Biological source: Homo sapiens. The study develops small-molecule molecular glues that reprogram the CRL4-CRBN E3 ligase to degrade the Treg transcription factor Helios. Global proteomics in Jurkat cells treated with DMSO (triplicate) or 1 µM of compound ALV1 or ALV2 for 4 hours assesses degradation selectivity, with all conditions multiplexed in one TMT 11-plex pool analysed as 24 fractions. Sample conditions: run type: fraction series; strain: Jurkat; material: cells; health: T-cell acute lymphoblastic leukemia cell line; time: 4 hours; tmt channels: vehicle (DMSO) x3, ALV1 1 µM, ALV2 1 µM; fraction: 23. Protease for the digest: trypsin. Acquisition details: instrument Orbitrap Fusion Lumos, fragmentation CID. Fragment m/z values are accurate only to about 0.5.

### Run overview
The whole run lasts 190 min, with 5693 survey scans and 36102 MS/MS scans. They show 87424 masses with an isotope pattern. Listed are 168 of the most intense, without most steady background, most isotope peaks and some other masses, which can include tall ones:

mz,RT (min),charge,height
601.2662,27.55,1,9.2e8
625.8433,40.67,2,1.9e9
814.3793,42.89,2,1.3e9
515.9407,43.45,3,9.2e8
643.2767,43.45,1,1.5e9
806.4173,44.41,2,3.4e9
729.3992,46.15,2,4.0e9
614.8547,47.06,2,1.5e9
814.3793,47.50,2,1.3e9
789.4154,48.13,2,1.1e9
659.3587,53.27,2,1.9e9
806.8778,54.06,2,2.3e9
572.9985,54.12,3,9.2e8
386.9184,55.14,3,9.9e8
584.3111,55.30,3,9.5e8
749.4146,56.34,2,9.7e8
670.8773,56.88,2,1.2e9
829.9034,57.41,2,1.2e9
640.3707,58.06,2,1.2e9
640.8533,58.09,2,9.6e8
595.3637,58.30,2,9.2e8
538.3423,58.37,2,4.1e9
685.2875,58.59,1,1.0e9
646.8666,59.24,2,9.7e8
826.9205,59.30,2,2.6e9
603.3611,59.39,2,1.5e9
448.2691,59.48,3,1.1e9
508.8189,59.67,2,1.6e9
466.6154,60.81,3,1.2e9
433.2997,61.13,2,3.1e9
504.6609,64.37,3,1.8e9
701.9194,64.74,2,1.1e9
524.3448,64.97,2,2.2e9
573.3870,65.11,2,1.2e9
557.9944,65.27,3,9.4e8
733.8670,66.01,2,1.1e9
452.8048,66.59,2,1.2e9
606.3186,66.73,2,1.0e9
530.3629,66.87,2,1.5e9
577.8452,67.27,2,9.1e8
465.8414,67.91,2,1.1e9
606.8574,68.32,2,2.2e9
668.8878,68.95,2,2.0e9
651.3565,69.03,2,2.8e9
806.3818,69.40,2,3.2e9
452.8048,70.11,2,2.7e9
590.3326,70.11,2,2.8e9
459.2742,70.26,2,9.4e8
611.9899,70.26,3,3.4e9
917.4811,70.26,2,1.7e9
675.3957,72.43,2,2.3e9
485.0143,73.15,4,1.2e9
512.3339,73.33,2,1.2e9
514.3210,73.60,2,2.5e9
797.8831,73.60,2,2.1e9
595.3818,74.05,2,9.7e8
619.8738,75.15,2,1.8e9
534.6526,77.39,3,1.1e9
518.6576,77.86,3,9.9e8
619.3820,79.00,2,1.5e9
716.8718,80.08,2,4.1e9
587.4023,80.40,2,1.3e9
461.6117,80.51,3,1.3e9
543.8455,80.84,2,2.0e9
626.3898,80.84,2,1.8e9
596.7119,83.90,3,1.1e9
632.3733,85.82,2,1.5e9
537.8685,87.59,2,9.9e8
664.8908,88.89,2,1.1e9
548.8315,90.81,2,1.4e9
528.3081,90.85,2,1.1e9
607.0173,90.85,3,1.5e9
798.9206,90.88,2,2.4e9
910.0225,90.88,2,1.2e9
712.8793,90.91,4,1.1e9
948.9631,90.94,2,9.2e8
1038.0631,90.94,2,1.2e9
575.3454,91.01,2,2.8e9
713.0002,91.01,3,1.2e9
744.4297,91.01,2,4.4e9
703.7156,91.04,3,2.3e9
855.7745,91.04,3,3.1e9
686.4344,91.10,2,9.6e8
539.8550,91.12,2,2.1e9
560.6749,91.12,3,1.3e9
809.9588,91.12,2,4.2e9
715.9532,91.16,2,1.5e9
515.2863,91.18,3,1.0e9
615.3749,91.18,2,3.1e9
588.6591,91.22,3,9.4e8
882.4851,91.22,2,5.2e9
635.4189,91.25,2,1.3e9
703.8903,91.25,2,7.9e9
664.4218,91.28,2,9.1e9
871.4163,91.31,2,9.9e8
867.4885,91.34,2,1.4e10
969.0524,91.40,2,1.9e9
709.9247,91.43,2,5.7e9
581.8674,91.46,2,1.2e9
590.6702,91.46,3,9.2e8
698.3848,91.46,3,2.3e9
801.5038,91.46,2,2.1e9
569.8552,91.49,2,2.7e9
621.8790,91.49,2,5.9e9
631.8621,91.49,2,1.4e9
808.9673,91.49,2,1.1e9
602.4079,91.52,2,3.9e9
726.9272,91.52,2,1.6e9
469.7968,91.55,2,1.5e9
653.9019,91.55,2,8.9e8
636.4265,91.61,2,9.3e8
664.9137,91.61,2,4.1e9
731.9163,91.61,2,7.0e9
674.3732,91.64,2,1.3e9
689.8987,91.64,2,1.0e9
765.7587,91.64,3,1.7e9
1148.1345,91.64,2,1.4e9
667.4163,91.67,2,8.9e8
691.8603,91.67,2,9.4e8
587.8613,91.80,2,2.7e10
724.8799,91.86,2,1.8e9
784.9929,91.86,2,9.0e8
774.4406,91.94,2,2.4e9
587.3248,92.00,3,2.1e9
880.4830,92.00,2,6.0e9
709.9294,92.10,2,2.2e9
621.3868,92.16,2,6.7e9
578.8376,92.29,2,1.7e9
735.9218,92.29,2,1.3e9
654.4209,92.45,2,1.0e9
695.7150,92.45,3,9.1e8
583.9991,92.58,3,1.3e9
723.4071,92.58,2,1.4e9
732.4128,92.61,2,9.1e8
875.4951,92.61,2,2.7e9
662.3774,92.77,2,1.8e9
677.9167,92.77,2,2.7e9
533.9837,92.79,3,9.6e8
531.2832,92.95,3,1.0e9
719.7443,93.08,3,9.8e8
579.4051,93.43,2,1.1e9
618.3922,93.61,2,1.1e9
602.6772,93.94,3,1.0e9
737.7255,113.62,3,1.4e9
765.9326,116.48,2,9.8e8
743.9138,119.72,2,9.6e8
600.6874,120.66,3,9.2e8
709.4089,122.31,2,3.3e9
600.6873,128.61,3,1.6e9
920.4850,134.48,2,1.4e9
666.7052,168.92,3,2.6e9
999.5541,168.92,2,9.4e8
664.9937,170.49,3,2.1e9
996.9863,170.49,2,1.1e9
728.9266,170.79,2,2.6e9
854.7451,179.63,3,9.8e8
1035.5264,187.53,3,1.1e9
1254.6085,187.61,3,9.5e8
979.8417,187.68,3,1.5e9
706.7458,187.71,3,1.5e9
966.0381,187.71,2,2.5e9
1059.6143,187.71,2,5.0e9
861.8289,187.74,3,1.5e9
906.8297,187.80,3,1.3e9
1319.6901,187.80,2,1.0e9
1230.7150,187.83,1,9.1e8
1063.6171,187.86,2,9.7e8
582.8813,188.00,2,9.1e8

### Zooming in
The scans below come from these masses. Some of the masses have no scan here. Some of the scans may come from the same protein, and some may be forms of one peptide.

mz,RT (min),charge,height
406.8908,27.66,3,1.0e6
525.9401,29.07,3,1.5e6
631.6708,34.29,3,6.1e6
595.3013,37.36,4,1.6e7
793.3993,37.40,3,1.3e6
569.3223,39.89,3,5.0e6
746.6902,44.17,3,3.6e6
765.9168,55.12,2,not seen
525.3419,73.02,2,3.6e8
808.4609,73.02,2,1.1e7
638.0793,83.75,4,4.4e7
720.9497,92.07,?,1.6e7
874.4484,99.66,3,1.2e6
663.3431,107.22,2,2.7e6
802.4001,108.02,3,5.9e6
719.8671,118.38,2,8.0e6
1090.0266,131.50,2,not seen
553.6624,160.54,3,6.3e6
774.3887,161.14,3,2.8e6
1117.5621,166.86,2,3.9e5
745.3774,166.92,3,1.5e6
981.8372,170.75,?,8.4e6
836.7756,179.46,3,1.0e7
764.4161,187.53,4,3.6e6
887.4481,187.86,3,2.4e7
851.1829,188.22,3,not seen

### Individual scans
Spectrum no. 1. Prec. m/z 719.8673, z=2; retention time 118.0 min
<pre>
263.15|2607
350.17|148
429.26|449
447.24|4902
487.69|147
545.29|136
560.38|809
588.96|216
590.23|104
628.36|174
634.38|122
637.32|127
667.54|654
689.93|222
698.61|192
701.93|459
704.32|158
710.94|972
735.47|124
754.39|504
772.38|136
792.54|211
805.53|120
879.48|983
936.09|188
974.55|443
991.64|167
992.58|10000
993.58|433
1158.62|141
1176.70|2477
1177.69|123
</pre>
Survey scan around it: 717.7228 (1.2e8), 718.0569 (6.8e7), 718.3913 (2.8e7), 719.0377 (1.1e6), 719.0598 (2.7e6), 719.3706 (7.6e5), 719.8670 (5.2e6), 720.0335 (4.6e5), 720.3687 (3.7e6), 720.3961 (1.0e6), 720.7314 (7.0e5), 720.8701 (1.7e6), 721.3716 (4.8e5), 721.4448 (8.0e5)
Fragment annotation: 263.15 (y2 +PF), 350.17 (y3 +S), 447.24 (y4 +P), 560.38 (y5 +L), 634.38 (b4), 735.47 (b5 +T), 792.54 (b6 +G), 879.48 (b7 +S), 992.58 (b8 +L), 1176.70 (b10 +PS), 429.26 (y4-H2O), 974.55 (b8-H2O), 1158.62 (b10-H2O), 710.94 (precursor-H2O++), 993.58 (b8 iso1), 1177.69 (b10 iso1)
First choice: [TMT6plex]-TSESTGSLPSPF
Match probability: 99%
Source protein: Proteasome assembly chaperone 1 (PSMG1, O95456)

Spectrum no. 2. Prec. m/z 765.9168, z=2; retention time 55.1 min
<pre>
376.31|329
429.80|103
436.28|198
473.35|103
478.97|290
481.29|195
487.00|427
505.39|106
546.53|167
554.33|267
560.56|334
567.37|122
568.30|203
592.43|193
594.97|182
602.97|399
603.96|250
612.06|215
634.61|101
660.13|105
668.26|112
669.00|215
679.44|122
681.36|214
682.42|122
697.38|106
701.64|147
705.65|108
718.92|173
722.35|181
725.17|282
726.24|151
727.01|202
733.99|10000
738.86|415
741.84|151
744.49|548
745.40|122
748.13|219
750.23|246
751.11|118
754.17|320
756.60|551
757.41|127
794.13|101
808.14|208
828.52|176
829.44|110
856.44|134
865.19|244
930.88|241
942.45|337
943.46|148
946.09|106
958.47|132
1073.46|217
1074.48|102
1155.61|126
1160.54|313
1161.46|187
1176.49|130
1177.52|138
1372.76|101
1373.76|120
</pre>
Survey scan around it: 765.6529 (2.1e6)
Fragment annotation: 376.31 (y1 +K[TMT6plex])
First choice: [TMT6plex]-SFSQM[Oxidation]ISEK[TMT6plex]
Match probability: 90%
Source protein: Unconventional myosin-IXb (MYO9B, Q13459)

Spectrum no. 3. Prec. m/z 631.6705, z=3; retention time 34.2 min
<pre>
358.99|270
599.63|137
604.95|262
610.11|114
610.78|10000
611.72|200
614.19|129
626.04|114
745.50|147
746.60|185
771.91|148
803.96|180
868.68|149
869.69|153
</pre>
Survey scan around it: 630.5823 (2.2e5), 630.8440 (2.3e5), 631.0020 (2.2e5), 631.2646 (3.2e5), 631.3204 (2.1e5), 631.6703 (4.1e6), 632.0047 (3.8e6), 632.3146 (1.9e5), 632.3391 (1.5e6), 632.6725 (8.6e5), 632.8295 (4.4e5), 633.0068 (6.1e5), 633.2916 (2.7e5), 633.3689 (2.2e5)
Fragment annotation: nothing assigned
First choice: [TMT6plex]-NRPFM[Oxidation]GSISQQNIR
Match probability: 60%
Other possibilities: anything else [40%]
Source protein: PIH1 domain-containing protein 1 (PIH1D1, Q9NWS0), if the peptide is right

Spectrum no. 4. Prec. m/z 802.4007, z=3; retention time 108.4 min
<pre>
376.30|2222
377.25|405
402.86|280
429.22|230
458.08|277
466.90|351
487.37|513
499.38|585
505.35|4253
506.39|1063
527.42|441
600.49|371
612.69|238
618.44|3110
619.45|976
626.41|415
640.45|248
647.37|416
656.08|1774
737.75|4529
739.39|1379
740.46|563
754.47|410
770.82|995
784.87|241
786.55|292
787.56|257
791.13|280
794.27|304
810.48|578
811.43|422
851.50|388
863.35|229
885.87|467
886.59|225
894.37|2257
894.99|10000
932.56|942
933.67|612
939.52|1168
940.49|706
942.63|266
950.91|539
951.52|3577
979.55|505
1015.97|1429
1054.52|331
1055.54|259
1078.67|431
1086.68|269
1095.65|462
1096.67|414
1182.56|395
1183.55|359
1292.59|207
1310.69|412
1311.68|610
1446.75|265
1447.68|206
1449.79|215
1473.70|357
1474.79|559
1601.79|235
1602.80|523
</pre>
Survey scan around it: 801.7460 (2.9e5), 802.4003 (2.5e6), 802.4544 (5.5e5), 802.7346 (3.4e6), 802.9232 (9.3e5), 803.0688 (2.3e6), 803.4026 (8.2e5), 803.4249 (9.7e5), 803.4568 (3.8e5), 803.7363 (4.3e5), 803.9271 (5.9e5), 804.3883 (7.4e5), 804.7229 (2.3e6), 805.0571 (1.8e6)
Fragment annotation: 376.30 (y1 +K[TMT6plex]), 505.35 (y2 +E), 618.44 (y3 +L), 402.86 (y4++ +W), 932.56 (y5 +Q), 466.90 (y5++), 1095.65 (y6 +Y), 640.45 (b3 +[TMT6plex]-SC[Carbamidomethyl]Y), 739.39 (b4 +V), 810.48 (b5 +A), 939.52 (b6 +E), 1054.52 (b7 +D), 1182.56 (b8 +Q), 1310.69 (b9 +Q), 656.08 (b9++), 1473.70 (b10 +Y), 737.75 (b10++), 1601.79 (b11 +Q), 894.37 (b12++ +W), 487.37 (y2-H2O), 600.49 (y3-H2O), 786.55 (y4-H2O), 1078.67 (y6-NH3), 1449.79 (y9-NH3), 1292.59 (b9-H2O), 377.25 (y1 iso1), 506.39 (y2 iso1), 619.45 (y3 iso1), 740.46 (b4 iso1), 933.67 (y5 iso1), 940.49 (b6 iso1), 1055.54 (b7 iso1), 1183.55 (b8 iso1)
First choice: [TMT6plex]-SC[Carbamidomethyl]YVAEDQQYQWLEK[TMT6plex]
Match probability: 99%
Source protein: Proteasome assembly chaperone 1 (PSMG1, O95456)

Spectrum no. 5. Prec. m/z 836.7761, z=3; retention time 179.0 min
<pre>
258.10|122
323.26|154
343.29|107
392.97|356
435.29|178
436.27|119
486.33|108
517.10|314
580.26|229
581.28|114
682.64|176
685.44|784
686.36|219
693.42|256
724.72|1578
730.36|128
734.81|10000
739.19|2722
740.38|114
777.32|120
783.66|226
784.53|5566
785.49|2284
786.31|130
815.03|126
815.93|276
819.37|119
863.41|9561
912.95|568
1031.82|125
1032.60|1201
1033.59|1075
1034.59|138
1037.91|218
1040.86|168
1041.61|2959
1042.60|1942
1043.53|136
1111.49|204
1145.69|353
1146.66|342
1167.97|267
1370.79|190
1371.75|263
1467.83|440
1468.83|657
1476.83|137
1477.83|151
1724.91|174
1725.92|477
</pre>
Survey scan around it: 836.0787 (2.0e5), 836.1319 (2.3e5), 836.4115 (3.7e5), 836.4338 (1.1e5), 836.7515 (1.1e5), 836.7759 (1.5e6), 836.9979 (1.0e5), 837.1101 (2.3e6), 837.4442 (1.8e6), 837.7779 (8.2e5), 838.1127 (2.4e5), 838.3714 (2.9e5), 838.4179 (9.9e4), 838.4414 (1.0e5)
Fragment annotation: 435.29 (y3 +FLR), 1032.60 (y8), 517.10 (y8++), 1145.69 (y9 +L), 1370.79 (y11 +PQ), 1467.83 (y12 +P), 734.81 (y12++), 1724.91 (y14 +PC[Carbamidomethyl]), 863.41 (y14++), 912.95 (y15++ +V), 486.33 (b2 +[TMT6plex]-QQ), 685.44 (b4 +AQ), 784.53 (b5 +V), 392.97 (b5++), 1041.61 (b7 +PC[Carbamidomethyl]), 1476.83 (b11), 739.19 (b11++), 1037.91 (b16++), 1167.97 (b18++ +FL), 686.36 (b4 iso1), 785.49 (b5 iso1), 1042.60 (b7 iso1), 1477.83 (b11 iso1)
First choice: [TMT6plex]-QQAQVPC[Carbamidomethyl]PPQLPEEELFLR
Match probability: 90%
Source protein: Separin (ESPL1, Q14674)

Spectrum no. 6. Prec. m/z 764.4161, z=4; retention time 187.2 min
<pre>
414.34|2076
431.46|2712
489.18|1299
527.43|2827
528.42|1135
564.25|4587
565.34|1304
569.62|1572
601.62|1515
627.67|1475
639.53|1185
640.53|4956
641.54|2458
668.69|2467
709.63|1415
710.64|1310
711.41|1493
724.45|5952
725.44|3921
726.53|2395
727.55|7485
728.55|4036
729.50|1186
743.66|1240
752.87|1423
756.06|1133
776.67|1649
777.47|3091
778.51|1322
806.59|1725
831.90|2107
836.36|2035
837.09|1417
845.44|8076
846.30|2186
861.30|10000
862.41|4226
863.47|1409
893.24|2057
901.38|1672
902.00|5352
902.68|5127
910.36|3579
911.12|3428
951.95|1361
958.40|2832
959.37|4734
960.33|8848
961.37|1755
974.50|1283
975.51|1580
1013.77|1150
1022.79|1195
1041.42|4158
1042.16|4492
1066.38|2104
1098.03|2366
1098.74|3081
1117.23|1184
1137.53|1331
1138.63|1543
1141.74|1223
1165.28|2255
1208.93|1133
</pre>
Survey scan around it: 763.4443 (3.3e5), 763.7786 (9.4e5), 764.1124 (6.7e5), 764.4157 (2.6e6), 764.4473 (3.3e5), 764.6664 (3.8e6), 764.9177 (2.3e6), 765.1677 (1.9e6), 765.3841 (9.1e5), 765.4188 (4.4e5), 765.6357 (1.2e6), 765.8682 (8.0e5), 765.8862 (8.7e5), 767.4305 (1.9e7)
Fragment annotation: 564.25 (y5), 724.45 (y6 +C[Carbamidomethyl]), 861.30 (y7 +H), 431.46 (y7++), 974.50 (y8 +L), 1137.53 (y9 +Y), 776.67 (y13++), 601.62 (y15+++ +LH), 958.40 (y16++ +I), 414.34 (b2 +[TMT6plex]-LA), 527.43 (b3 +I), 640.53 (b4 +I), 727.55 (b5 +S), 752.87 (b12++), 910.36 (b15++ +TDV), 959.37 (b16++ +V), 1041.42 (b17++ +Y), 1098.03 (b18++ +L), 709.63 (b5-H2O), 806.59 (b6-H2O), 743.66 (b12-H2O++), 528.42 (b3 iso1), 565.34 (y5 iso1), 641.54 (b4 iso1), 728.55 (b5 iso1), 862.41 (y7 iso1)
First choice: [TMT6plex]-LAIISPTSQILHTDVVYLHC[Carbamidomethyl]GQGFR
Match probability: 99%
Source protein: S1 RNA-binding domain-containing protein 1 (SRBD1, Q8N5C6)

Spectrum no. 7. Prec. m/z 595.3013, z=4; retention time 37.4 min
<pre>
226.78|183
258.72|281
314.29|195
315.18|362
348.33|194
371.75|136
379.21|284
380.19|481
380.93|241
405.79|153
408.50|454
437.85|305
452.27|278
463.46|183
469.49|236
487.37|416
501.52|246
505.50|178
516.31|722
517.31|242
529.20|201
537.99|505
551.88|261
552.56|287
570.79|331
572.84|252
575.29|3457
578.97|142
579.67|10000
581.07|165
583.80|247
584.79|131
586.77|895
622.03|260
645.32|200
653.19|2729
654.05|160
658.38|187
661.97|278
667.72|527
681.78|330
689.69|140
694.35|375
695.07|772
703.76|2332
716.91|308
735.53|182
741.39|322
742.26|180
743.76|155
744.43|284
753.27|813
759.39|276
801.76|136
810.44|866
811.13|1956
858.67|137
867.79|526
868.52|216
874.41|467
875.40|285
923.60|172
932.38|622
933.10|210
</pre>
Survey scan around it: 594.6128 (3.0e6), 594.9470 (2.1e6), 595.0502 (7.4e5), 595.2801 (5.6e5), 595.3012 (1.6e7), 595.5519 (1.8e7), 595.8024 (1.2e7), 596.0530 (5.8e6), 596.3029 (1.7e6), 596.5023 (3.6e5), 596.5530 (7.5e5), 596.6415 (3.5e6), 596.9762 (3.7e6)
Fragment annotation: 379.21 (y3 +M[Oxidation]GR), 516.31 (y4 +H), 645.32 (y5 +E), 759.39 (y6 +N), 874.41 (y7 +D), 487.37 (y8++ +V), 653.19 (b7++), 703.76 (b8++ +T), 753.27 (b9++ +V), 810.44 (b10++ +D), 741.39 (y6-H2O), 517.31 (y4 iso1), 742.26 (y6-H2O iso1), 875.40 (y7 iso1)
First choice: [TMT6plex]-K[TMT6plex]VEWTSDTVDNEHM[Oxidation]GR
Match probability: 99%
Source protein: E3 ubiquitin-protein ligase PPP1R11 (PPP1R11, O60927)

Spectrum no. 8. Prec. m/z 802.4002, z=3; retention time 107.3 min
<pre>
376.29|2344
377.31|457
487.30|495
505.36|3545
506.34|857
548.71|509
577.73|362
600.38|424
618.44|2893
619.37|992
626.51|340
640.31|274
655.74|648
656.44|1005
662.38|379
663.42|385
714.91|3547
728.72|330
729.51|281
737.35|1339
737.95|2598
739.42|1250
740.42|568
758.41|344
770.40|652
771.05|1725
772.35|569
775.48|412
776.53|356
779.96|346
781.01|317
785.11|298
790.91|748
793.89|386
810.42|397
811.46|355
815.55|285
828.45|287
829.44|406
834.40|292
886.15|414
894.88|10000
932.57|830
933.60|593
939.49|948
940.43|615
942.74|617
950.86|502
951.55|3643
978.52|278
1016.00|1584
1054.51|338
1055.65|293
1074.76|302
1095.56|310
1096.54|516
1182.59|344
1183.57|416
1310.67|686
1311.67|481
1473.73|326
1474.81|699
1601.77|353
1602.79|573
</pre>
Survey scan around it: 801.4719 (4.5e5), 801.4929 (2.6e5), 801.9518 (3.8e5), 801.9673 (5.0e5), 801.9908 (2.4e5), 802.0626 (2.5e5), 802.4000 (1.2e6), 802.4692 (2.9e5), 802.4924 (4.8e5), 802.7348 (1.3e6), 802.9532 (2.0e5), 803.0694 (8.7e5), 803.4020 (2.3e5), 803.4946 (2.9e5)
Same precursor as scan 4. The peaks in common include scan 4's b10, b10++, b11, y1, y2, y3, y5 and y6.
Fragment annotation: 376.29 (y1 +K[TMT6plex]), 505.36 (y2 +E), 618.44 (y3 +L), 932.57 (y5 +QW), 1095.56 (y6 +Y), 640.31 (b3 +[TMT6plex]-SC[Carbamidomethyl]Y), 739.42 (b4 +V), 810.42 (b5 +A), 939.49 (b6 +E), 1054.51 (b7 +D), 1182.59 (b8 +Q), 1310.67 (b9 +Q), 1473.73 (b10 +Y), 737.35 (b10++), 1601.77 (b11 +Q), 894.88 (b12++ +W), 487.30 (y2-H2O), 600.38 (y3-H2O), 377.31 (y1 iso1), 506.34 (y2 iso1), 619.37 (y3 iso1), 740.42 (b4 iso1), 933.60 (y5 iso1), 940.43 (b6 iso1), 1311.67 (b9 iso1)
First choice: [TMT6plex]-SC[Carbamidomethyl]YVAEDQQYQWLEK[TMT6plex]
Match probability: 99%
Source protein: Proteasome assembly chaperone 1 (PSMG1, O95456)

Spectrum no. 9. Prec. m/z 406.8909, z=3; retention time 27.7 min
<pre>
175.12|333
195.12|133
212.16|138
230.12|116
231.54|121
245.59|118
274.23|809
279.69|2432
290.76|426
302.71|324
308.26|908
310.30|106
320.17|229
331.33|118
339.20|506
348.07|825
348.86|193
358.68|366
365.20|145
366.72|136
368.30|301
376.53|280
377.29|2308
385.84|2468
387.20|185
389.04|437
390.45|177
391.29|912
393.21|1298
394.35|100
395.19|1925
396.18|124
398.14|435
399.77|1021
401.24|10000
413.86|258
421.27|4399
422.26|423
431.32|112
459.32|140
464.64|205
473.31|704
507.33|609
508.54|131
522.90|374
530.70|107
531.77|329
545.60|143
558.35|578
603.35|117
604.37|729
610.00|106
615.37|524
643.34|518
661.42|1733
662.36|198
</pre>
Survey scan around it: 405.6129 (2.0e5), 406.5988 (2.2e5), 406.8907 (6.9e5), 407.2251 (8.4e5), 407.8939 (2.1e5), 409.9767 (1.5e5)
Fragment annotation: 175.12 (y1 +R), 274.23 (y2 +V), 421.27 (y3 +F), 558.35 (y4 +H), 279.69 (y4++), 615.37 (y5 +G), 308.26 (y5++), 413.86 (y7++ +PN), 393.21 (b1 +[TMT6plex]-Y), 604.37 (b3 +PN), 661.42 (b4 +G), 399.77 (b5++ +H), 522.90 (b7++ +FV), 643.34 (b4-H2O), 401.24 (precursor-H2O+++), 394.35 (b1 iso1), 422.26 (y3 iso1), 662.36 (b4 iso1)
First choice: [TMT6plex]-YPNGHFVR
Match probability: 99%
Source protein: Exosome complex exonuclease RRP44 (DIS3, Q9Y2L1) (or a close relative)

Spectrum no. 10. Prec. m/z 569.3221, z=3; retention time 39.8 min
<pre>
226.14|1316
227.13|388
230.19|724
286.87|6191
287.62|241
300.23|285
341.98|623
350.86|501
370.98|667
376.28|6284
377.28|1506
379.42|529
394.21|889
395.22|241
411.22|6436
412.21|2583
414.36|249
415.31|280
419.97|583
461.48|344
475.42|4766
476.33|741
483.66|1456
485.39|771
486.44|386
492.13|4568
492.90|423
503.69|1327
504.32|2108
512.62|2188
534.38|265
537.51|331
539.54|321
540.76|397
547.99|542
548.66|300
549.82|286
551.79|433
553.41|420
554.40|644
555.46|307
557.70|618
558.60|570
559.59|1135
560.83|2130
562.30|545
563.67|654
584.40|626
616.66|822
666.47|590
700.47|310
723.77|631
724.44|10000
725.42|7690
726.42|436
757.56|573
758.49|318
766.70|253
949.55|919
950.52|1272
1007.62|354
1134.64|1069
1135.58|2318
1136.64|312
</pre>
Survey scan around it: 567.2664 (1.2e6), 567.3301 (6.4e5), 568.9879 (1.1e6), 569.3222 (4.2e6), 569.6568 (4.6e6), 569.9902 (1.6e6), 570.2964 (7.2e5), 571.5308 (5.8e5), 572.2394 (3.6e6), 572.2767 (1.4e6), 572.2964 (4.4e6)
Fragment annotation: 376.28 (y1 +K[TMT6plex]), 475.42 (y2 +V), 286.87 (y3++ +P), 700.47 (y4 +Q), 350.86 (y4++), 757.56 (y5 +G), 379.42 (y5++), 492.13 (y7++ +PQ), 724.44 (b4), 411.22 (b5++ +P), 949.55 (b6 +Q), 503.69 (b7++ +G), 1134.64 (b8 +Q), 616.66 (b9++ +P), 554.40 (y3-H2O), 377.28 (y1 iso1), 476.33 (y2 iso1), 758.49 (y5 iso1)
First choice: [TMT6plex]-TETYPQGQPVK[TMT6plex]
Match probability: 99%
Source protein: S1 RNA-binding domain-containing protein 1 (SRBD1, Q8N5C6)

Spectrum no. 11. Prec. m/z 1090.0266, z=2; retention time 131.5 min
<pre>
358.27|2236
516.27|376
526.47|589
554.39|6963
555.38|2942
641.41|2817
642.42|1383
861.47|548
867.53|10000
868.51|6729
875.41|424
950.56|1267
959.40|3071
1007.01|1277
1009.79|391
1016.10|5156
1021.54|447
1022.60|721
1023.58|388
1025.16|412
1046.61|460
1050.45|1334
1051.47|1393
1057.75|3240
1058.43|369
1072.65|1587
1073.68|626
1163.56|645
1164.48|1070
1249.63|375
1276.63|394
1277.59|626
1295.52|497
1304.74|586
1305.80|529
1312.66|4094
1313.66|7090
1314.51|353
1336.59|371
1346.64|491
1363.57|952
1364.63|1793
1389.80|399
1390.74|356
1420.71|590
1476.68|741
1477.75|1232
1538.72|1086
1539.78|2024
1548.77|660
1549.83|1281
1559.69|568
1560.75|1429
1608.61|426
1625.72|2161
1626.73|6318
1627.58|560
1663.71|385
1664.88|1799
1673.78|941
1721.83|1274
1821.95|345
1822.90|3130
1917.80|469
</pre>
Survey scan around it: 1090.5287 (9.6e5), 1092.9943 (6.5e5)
Fragment annotation: 516.27 (y5), 875.41 (y8 +DED), 1312.66 (y13), 1538.72 (y15 +PE), 1625.72 (y16 +S), 1821.95 (y18 +PV), 358.27 (b1 +[TMT6plex]-Q), 554.39 (b3 +PV), 641.41 (b4 +S), 867.53 (b6 +PE), 1021.54 (b8 +PG), 1304.74 (b11 +PDA), 1548.77 (b13 +DE), 1663.71 (b14 +D), 526.47 (a3), 1276.63 (a11), 555.38 (b3 iso1), 642.42 (b4 iso1), 868.51 (b6 iso1), 1305.80 (b11 iso1)
First choice: [TMT6plex]-QPVSPEPGPDADEDGPVLM
Match probability: 90%
Source protein: Thiosulfate sulfurtransferase/rhodanese-like domain-containing protein 2 (TSTD2, Q5T7W7)

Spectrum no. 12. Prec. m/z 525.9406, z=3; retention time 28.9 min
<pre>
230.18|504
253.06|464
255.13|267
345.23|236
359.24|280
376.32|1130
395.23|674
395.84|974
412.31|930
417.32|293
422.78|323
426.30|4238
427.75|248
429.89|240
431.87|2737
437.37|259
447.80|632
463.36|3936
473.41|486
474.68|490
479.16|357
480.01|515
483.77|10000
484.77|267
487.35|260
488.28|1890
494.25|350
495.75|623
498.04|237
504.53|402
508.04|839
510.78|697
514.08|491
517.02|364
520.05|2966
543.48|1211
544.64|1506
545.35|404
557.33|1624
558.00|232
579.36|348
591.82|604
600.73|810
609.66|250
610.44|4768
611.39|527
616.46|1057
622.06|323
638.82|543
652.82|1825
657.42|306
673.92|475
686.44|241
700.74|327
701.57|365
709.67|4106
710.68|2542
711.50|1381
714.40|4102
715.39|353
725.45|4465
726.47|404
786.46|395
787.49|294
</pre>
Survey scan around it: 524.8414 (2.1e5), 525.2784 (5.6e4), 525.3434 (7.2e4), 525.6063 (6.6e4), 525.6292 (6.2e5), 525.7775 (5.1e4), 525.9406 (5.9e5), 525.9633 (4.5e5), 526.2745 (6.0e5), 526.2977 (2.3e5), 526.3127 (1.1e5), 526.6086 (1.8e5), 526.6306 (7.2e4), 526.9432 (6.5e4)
Fragment annotation: 376.32 (y1 +K[TMT6plex]), 463.36 (y2 +S), 610.44 (y3 +F), 725.45 (y4 +D), 431.87 (y5++ +H), 544.64 (y7++ +PE), 359.24 (b1 +[TMT6plex]-E), 488.28 (b2 +E), 714.40 (b4 +PE), 426.30 (b5++ +H), 483.77 (b6++ +D), 557.33 (a3 or b7++), 520.05 (precursor-H2O+++), 611.39 (y3 iso1), 715.39 (b4 iso1), 726.47 (y4 iso1)
First choice: [TMT6plex]-EEPEHDFSK[TMT6plex]
Match probability: 99%
Source protein: Transforming acidic coiled-coil-containing protein 1 (TACC1, O75410)

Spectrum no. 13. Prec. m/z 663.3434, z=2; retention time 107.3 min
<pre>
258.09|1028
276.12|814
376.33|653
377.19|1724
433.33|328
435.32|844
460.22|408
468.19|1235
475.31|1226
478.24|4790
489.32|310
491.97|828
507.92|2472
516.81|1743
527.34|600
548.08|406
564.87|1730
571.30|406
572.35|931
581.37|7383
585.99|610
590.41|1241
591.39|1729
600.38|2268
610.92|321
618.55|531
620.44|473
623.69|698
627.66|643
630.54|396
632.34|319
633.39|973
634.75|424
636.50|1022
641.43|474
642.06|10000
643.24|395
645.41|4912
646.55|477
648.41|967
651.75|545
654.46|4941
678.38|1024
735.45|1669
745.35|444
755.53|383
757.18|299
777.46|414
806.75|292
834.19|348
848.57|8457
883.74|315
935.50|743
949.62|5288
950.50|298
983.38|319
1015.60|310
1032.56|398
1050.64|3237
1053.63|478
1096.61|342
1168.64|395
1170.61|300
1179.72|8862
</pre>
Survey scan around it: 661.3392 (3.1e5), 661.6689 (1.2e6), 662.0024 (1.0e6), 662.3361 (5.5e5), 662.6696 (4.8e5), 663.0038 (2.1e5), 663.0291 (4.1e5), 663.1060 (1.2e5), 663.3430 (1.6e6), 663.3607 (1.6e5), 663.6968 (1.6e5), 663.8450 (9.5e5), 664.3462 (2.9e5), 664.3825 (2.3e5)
Fragment annotation: 276.12 (y2 +EQ), 478.24 (y4 +TT), 648.41 (y6 +GL), 678.38 (b4), 848.57 (b6 +GL), 1050.64 (b8 +TT), 1179.72 (b9 +E), 258.09 (y2-H2O), 460.22 (y4-H2O), 1032.56 (b8-H2O), 377.19 (y3 or b1), 591.39 (y5 or b3), 735.45 (y7 or b5), 949.62 (y9 or b7), 654.46 (precursor-H2O++)
First choice: [TMT6plex]-FDVSGLTTEQ
Match probability: 99%
Source protein: Exopolyphosphatase PRUNE1 (PRUNE1, Q86TP1)

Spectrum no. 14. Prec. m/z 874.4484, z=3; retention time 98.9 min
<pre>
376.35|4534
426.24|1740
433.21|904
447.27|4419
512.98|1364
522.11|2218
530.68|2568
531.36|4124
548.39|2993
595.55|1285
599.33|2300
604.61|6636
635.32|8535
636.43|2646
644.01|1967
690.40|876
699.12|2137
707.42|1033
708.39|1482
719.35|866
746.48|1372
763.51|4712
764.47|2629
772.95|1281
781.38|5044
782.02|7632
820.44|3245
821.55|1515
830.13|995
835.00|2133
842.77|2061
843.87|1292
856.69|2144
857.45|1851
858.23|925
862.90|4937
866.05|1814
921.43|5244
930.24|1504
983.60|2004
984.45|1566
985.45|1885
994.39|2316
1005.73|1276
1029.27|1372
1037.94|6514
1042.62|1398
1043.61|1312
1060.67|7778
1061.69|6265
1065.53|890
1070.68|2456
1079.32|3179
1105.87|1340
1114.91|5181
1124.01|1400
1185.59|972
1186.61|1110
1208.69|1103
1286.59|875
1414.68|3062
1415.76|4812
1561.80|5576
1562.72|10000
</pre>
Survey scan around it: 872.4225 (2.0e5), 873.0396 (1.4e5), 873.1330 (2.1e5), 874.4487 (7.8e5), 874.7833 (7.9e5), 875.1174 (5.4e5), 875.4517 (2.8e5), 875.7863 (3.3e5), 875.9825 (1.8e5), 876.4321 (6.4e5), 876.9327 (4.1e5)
Fragment annotation: 376.35 (y1 +K[TMT6plex]), 447.27 (y2 +A), 548.39 (y3 +T), 635.32 (y4 +S), 763.51 (y5 +Q), 1060.67 (y8 +PSL), 604.61 (y9++ +F), 719.35 (y11++ +TQ), 707.42 (b7), 820.44 (b8 +I), 983.60 (b9 +Y), 1070.68 (b10 +S), 1185.59 (b11 +D), 1286.59 (b12 +T), 644.01 (b12++), 1414.68 (b13 +Q), 1561.80 (b14 +F), 781.38 (b14++), 830.13 (b15++ +P), 930.24 (b17++ +SL), 994.39 (b18++ +Q), 1037.94 (b19++ +S), 1124.01 (b21++ +TA), 746.48 (y5-NH3), 690.40 (b7-NH3), 1079.32 (b20-H2O++), 1042.62 (y8-H2O or a10), 636.43 (y4 iso1), 764.47 (y5 iso1), 821.55 (b8 iso1), 984.45 (b9 iso1), 1061.69 (y8 iso1)
First choice: TPQGPPEIYSDTQFPSLQSTAK[TMT6plex]
Match probability: 99%
Source protein: Protein CDV3 homolog (CDV3, Q9UKY7)

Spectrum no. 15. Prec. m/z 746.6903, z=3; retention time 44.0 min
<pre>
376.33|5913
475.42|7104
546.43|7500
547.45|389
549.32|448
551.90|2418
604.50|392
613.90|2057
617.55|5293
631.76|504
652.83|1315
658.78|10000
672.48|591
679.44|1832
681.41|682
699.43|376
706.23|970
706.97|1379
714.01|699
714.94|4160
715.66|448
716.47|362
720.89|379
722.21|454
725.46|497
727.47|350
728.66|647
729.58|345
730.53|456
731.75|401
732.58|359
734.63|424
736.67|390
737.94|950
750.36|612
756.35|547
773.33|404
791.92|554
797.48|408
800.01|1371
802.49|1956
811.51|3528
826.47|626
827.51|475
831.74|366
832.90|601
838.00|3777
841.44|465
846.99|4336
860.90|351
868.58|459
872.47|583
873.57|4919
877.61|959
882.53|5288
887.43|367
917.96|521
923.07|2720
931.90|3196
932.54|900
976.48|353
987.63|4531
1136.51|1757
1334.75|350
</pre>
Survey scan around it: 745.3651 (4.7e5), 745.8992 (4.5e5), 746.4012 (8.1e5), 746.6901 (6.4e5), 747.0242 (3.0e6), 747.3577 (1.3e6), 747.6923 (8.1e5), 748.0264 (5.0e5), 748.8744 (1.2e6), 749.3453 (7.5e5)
Fragment annotation: 376.33 (y1 +K[TMT6plex]), 475.42 (y2 +V), 546.43 (y3 +A), 877.61 (y6 +EMA), 551.90 (y8++ +PQ), 860.90 (y13++), 987.63 (y16++ +PGV), 658.78 (y16+++), 976.48 (b9), 1136.51 (b10 +C[Carbamidomethyl]), 681.41 (b12++ +PQ), 811.51 (b14++ +EM), 846.99 (b15++ +A), 882.53 (b16++ +A), 931.90 (b17++ +V), 730.53 (y5-H2O), 652.83 (y16-H2O+++), 838.00 (b15-H2O++), 873.57 (b16-H2O++), 923.07 (b17-H2O++), 617.55 (y4 or b11++), 802.49 (b7 or b14-H2O++), 547.45 (y3 iso1)
First choice: TYPGVM[Oxidation]HSSC[Carbamidomethyl]PQEMAAVK[TMT6plex]
Match probability: 98%
Source protein: Acyl-protein thioesterase 2 (LYPLA2, O95372)

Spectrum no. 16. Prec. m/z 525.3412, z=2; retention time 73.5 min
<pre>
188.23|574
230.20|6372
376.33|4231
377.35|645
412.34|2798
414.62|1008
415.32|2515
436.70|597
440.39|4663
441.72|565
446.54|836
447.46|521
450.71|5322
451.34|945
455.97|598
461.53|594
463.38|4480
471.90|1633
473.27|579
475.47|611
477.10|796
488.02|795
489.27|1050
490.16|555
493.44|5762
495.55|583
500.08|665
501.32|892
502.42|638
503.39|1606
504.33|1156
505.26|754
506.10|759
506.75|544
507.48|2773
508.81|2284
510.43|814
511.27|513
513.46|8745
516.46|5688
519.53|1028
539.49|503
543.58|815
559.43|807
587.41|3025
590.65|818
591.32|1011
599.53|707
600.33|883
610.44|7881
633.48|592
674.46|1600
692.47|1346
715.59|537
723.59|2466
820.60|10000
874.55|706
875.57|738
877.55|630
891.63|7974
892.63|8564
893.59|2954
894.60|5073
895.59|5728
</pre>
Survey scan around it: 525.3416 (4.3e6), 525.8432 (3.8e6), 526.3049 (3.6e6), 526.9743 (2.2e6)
Fragment annotation: nothing assigned
First choice: none found

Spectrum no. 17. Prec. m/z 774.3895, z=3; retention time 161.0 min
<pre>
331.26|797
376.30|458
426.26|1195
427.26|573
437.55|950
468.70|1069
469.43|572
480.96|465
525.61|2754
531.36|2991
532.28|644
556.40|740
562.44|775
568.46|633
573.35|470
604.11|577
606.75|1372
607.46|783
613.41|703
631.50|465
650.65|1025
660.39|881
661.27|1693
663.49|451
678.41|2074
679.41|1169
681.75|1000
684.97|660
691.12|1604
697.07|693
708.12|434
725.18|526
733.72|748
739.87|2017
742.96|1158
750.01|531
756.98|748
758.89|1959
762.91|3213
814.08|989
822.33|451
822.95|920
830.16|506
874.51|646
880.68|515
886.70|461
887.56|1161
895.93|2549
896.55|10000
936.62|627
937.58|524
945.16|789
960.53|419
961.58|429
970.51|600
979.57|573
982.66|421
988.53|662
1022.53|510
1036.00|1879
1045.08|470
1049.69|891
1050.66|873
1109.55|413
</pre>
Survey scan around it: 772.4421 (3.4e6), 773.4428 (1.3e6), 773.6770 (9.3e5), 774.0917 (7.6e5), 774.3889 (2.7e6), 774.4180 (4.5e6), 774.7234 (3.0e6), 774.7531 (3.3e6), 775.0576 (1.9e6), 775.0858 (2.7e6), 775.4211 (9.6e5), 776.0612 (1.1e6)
Fragment annotation: 531.36 (y5), 678.41 (y6 +F), 1022.53 (y9 +DTQ), 1109.55 (y10 +S), 331.26 (b1 +[TMT6plex]-T), 556.40 (b3 +PQ), 613.41 (b4 +G), 936.62 (b7 +PPE), 1049.69 (b8 +I), 606.75 (b9++ +Y), 650.65 (b10++ +S), 708.12 (b11++ +D), 895.93 (b14++ +TQF), 660.39 (y6-H2O), 532.28 (y5 iso1), 679.41 (y6 iso1)
First choice: [TMT6plex]-TPQGPPEIYSDTQFPSLQS
Match probability: 90%
Source protein: Protein CDV3 homolog (CDV3, Q9UKY7)

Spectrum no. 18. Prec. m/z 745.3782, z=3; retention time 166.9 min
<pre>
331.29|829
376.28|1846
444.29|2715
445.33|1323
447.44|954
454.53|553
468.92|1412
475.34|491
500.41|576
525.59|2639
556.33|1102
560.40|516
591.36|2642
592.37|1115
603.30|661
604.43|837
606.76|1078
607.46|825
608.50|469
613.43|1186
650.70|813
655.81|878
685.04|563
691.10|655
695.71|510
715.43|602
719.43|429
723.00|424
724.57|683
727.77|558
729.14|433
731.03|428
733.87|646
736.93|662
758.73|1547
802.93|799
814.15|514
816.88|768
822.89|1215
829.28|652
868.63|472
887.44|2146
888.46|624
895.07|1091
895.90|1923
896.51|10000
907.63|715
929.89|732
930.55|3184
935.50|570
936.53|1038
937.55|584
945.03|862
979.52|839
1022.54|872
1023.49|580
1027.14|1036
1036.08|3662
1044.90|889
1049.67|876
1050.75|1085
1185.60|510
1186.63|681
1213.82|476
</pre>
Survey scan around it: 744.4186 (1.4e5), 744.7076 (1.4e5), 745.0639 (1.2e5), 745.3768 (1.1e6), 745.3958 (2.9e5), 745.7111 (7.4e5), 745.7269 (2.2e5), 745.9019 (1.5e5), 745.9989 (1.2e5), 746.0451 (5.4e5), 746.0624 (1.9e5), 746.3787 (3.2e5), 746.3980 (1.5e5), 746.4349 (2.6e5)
Compared with scan 17, the neutral mass is about 87.03 Da lighter. Recurring here: that scan's b1, b3, b4, b7, b8, b9++, b10++ and b14++. Moved by the same mass: that scan's y5 to 444.29 (y4 here), y6 to 591.36 (y5 here), y9 to 935.50 (y8 here), y10 to 1022.54 (y9 here).
Fragment annotation: 444.29 (y4), 591.36 (y5 +F), 719.43 (y6 +Q), 935.50 (y8 +DT), 1022.54 (y9 +S), 1185.60 (y10 +Y), 331.29 (b1 +[TMT6plex]-T), 556.33 (b3 +PQ), 613.43 (b4 +G), 936.53 (b7 +PPE), 468.92 (b7++), 1049.67 (b8 +I), 606.76 (b9++ +Y), 650.70 (b10++ +S), 758.73 (b12++ +DT), 822.89 (b13++ +Q), 895.90 (b14++ +F), 1044.90 (b17++ +PSL), 592.37 (y5 iso1), 937.55 (b7 iso1), 1023.49 (y9 iso1)
First choice: [TMT6plex]-TPQGPPEIYSDTQFPSLQ
Match probability: 90%
Source protein: Protein CDV3 homolog (CDV3, Q9UKY7)

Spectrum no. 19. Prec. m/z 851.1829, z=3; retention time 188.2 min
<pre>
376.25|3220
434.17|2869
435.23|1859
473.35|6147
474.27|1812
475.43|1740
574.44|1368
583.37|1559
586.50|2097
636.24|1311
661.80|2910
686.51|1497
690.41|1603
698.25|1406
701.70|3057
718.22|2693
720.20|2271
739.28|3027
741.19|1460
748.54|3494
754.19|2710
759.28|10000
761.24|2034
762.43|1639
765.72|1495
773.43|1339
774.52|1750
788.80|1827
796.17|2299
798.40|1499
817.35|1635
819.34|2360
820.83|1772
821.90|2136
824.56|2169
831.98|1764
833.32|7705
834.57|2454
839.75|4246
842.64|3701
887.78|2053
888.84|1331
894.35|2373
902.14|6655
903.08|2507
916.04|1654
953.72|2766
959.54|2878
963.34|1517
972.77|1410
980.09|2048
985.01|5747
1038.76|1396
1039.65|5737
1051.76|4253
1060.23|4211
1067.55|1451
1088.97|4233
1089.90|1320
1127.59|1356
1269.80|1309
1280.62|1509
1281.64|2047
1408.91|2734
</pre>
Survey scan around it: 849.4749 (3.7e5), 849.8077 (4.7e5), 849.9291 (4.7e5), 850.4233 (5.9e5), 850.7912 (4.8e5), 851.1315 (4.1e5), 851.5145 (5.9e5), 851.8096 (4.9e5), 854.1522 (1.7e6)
Fragment annotation: nothing assigned
First choice: no reliable match

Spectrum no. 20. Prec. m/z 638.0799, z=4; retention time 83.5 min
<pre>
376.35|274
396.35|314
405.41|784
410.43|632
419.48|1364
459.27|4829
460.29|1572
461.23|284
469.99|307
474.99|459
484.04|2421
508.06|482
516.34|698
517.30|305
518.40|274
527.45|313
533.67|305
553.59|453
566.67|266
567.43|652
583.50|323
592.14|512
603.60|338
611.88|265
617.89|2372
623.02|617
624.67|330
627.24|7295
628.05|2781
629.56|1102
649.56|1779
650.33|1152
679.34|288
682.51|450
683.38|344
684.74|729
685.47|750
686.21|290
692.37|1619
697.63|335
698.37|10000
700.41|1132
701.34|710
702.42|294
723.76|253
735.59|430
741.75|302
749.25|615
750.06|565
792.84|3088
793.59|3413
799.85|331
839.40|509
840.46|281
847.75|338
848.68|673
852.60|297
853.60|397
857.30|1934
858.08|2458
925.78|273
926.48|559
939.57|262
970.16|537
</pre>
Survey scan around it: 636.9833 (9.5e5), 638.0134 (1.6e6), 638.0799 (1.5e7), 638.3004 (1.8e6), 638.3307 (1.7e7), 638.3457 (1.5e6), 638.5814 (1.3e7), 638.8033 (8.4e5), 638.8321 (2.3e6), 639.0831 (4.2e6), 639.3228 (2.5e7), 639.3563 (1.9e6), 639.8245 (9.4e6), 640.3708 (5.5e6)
Fragment annotation: 852.60 (y8), 627.24 (y11++ +FPR), 857.30 (y15++), 459.27 (b3 +[TMT6plex]-GGD), 516.34 (b4 +G), 700.41 (b6 +PS), 419.48 (b7++ +H), 484.04 (b8++ +E), 649.56 (b11++ +SED), 792.84 (y14++ or b21+++), 460.29 (b3 iso1), 517.30 (b4 iso1)
First choice: [TMT6plex]-GGDGPSHESEDFPRPLVTLPGR
Match probability: 99%
Source protein: Isoform 2 of Splicing factor 1 (SF1, Q15637-2) (or a close relative)

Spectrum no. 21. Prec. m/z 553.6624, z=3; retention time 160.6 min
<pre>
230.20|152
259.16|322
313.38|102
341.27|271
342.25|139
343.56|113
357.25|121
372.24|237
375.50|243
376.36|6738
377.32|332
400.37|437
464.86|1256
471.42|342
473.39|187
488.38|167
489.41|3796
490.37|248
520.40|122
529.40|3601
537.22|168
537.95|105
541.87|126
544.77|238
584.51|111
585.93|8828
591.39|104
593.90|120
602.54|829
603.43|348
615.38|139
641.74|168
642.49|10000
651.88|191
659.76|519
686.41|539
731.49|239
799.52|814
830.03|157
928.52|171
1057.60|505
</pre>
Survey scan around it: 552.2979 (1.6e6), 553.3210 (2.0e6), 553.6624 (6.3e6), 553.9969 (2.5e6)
Fragment annotation: 376.36 (y1 +K[TMT6plex]), 489.41 (y2 +L), 602.54 (y3 +L), 731.49 (y4 +E), 686.41 (b5), 799.52 (b6 +L), 400.37 (b6++), 928.52 (b7 +E), 464.86 (b7++), 1057.60 (b8 +E), 529.40 (b8++), 585.93 (b9++ +L), 642.49 (b10++ +L), 471.42 (y2-H2O), 377.32 (y1 iso1), 490.37 (y2 iso1), 603.43 (y3 iso1)
First choice: [TMT6plex]-ENAAALEELLK[TMT6plex]
Match probability: 99%
Source protein: Tumor necrosis factor receptor superfamily member 19L (RELT, Q969Z4)

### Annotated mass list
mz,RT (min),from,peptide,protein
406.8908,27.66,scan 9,[TMT6plex]-YPNGHFVR,DIS3 (or a close relative)
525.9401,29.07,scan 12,[TMT6plex]-EEPEHDFSK[TMT6plex],TACC1
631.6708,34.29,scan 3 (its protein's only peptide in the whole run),[TMT6plex]-NRPFM[Oxidation]GSISQQNIR (uncertain),"PIH1D1, if the peptide is right (rests on one peptide)"
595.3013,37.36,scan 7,[TMT6plex]-K[TMT6plex]VEWTSDTVDNEHM[Oxidation]GR,PPP1R11
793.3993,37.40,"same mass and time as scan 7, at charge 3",[TMT6plex]-K[TMT6plex]VEWTSDTVDNEHM[Oxidation]GR,PPP1R11
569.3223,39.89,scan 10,[TMT6plex]-TETYPQGQPVK[TMT6plex],SRBD1
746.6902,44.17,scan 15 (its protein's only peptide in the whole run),TYPGVM[Oxidation]HSSC[Carbamidomethyl]PQEMAAVK[TMT6plex],LYPLA2 (rests on one peptide)
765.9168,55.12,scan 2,[TMT6plex]-SFSQM[Oxidation]ISEK[TMT6plex],MYO9B
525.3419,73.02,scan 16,unknown,-
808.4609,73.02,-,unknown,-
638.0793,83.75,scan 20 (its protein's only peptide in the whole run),[TMT6plex]-GGDGPSHESEDFPRPLVTLPGR,SF1 (or a close relative) (rests on one peptide)
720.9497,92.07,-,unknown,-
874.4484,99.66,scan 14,TPQGPPEIYSDTQFPSLQSTAK[TMT6plex],CDV3
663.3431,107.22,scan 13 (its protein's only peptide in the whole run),[TMT6plex]-FDVSGLTTEQ,PRUNE1 (rests on one peptide)
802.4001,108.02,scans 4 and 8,[TMT6plex]-SC[Carbamidomethyl]YVAEDQQYQWLEK[TMT6plex],PSMG1
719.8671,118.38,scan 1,[TMT6plex]-TSESTGSLPSPF,PSMG1
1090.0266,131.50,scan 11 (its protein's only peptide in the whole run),[TMT6plex]-QPVSPEPGPDADEDGPVLM,TSTD2 (rests on one peptide)
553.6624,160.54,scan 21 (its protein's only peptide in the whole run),[TMT6plex]-ENAAALEELLK[TMT6plex],RELT (rests on one peptide)
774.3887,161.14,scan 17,[TMT6plex]-TPQGPPEIYSDTQFPSLQS,CDV3
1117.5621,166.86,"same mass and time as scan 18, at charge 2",[TMT6plex]-TPQGPPEIYSDTQFPSLQ,CDV3
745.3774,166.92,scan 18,[TMT6plex]-TPQGPPEIYSDTQFPSLQ,CDV3
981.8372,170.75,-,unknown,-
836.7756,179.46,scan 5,[TMT6plex]-QQAQVPC[Carbamidomethyl]PPQLPEEELFLR,ESPL1
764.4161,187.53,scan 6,[TMT6plex]-LAIISPTSQILHTDVVYLHC[Carbamidomethyl]GQGFR,SRBD1
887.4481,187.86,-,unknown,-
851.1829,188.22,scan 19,unknown,-

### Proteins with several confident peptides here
- Scans 1, 4 and 8: 2 peptides of Proteasome assembly chaperone 1 (PSMG1, O95456). These scans cover residues 138-152 and 177-188 of its 288 residues.
- Scans 6 and 10: 2 peptides of S1 RNA-binding domain-containing protein 1 (SRBD1, Q8N5C6). These scans cover residues 186-196 and 552-576 of its 995 residues.
- Scans 14, 17 and 18: 3 peptides of Protein CDV3 homolog (CDV3, Q9UKY7). These scans cover residues 182-203 of its 258 residues.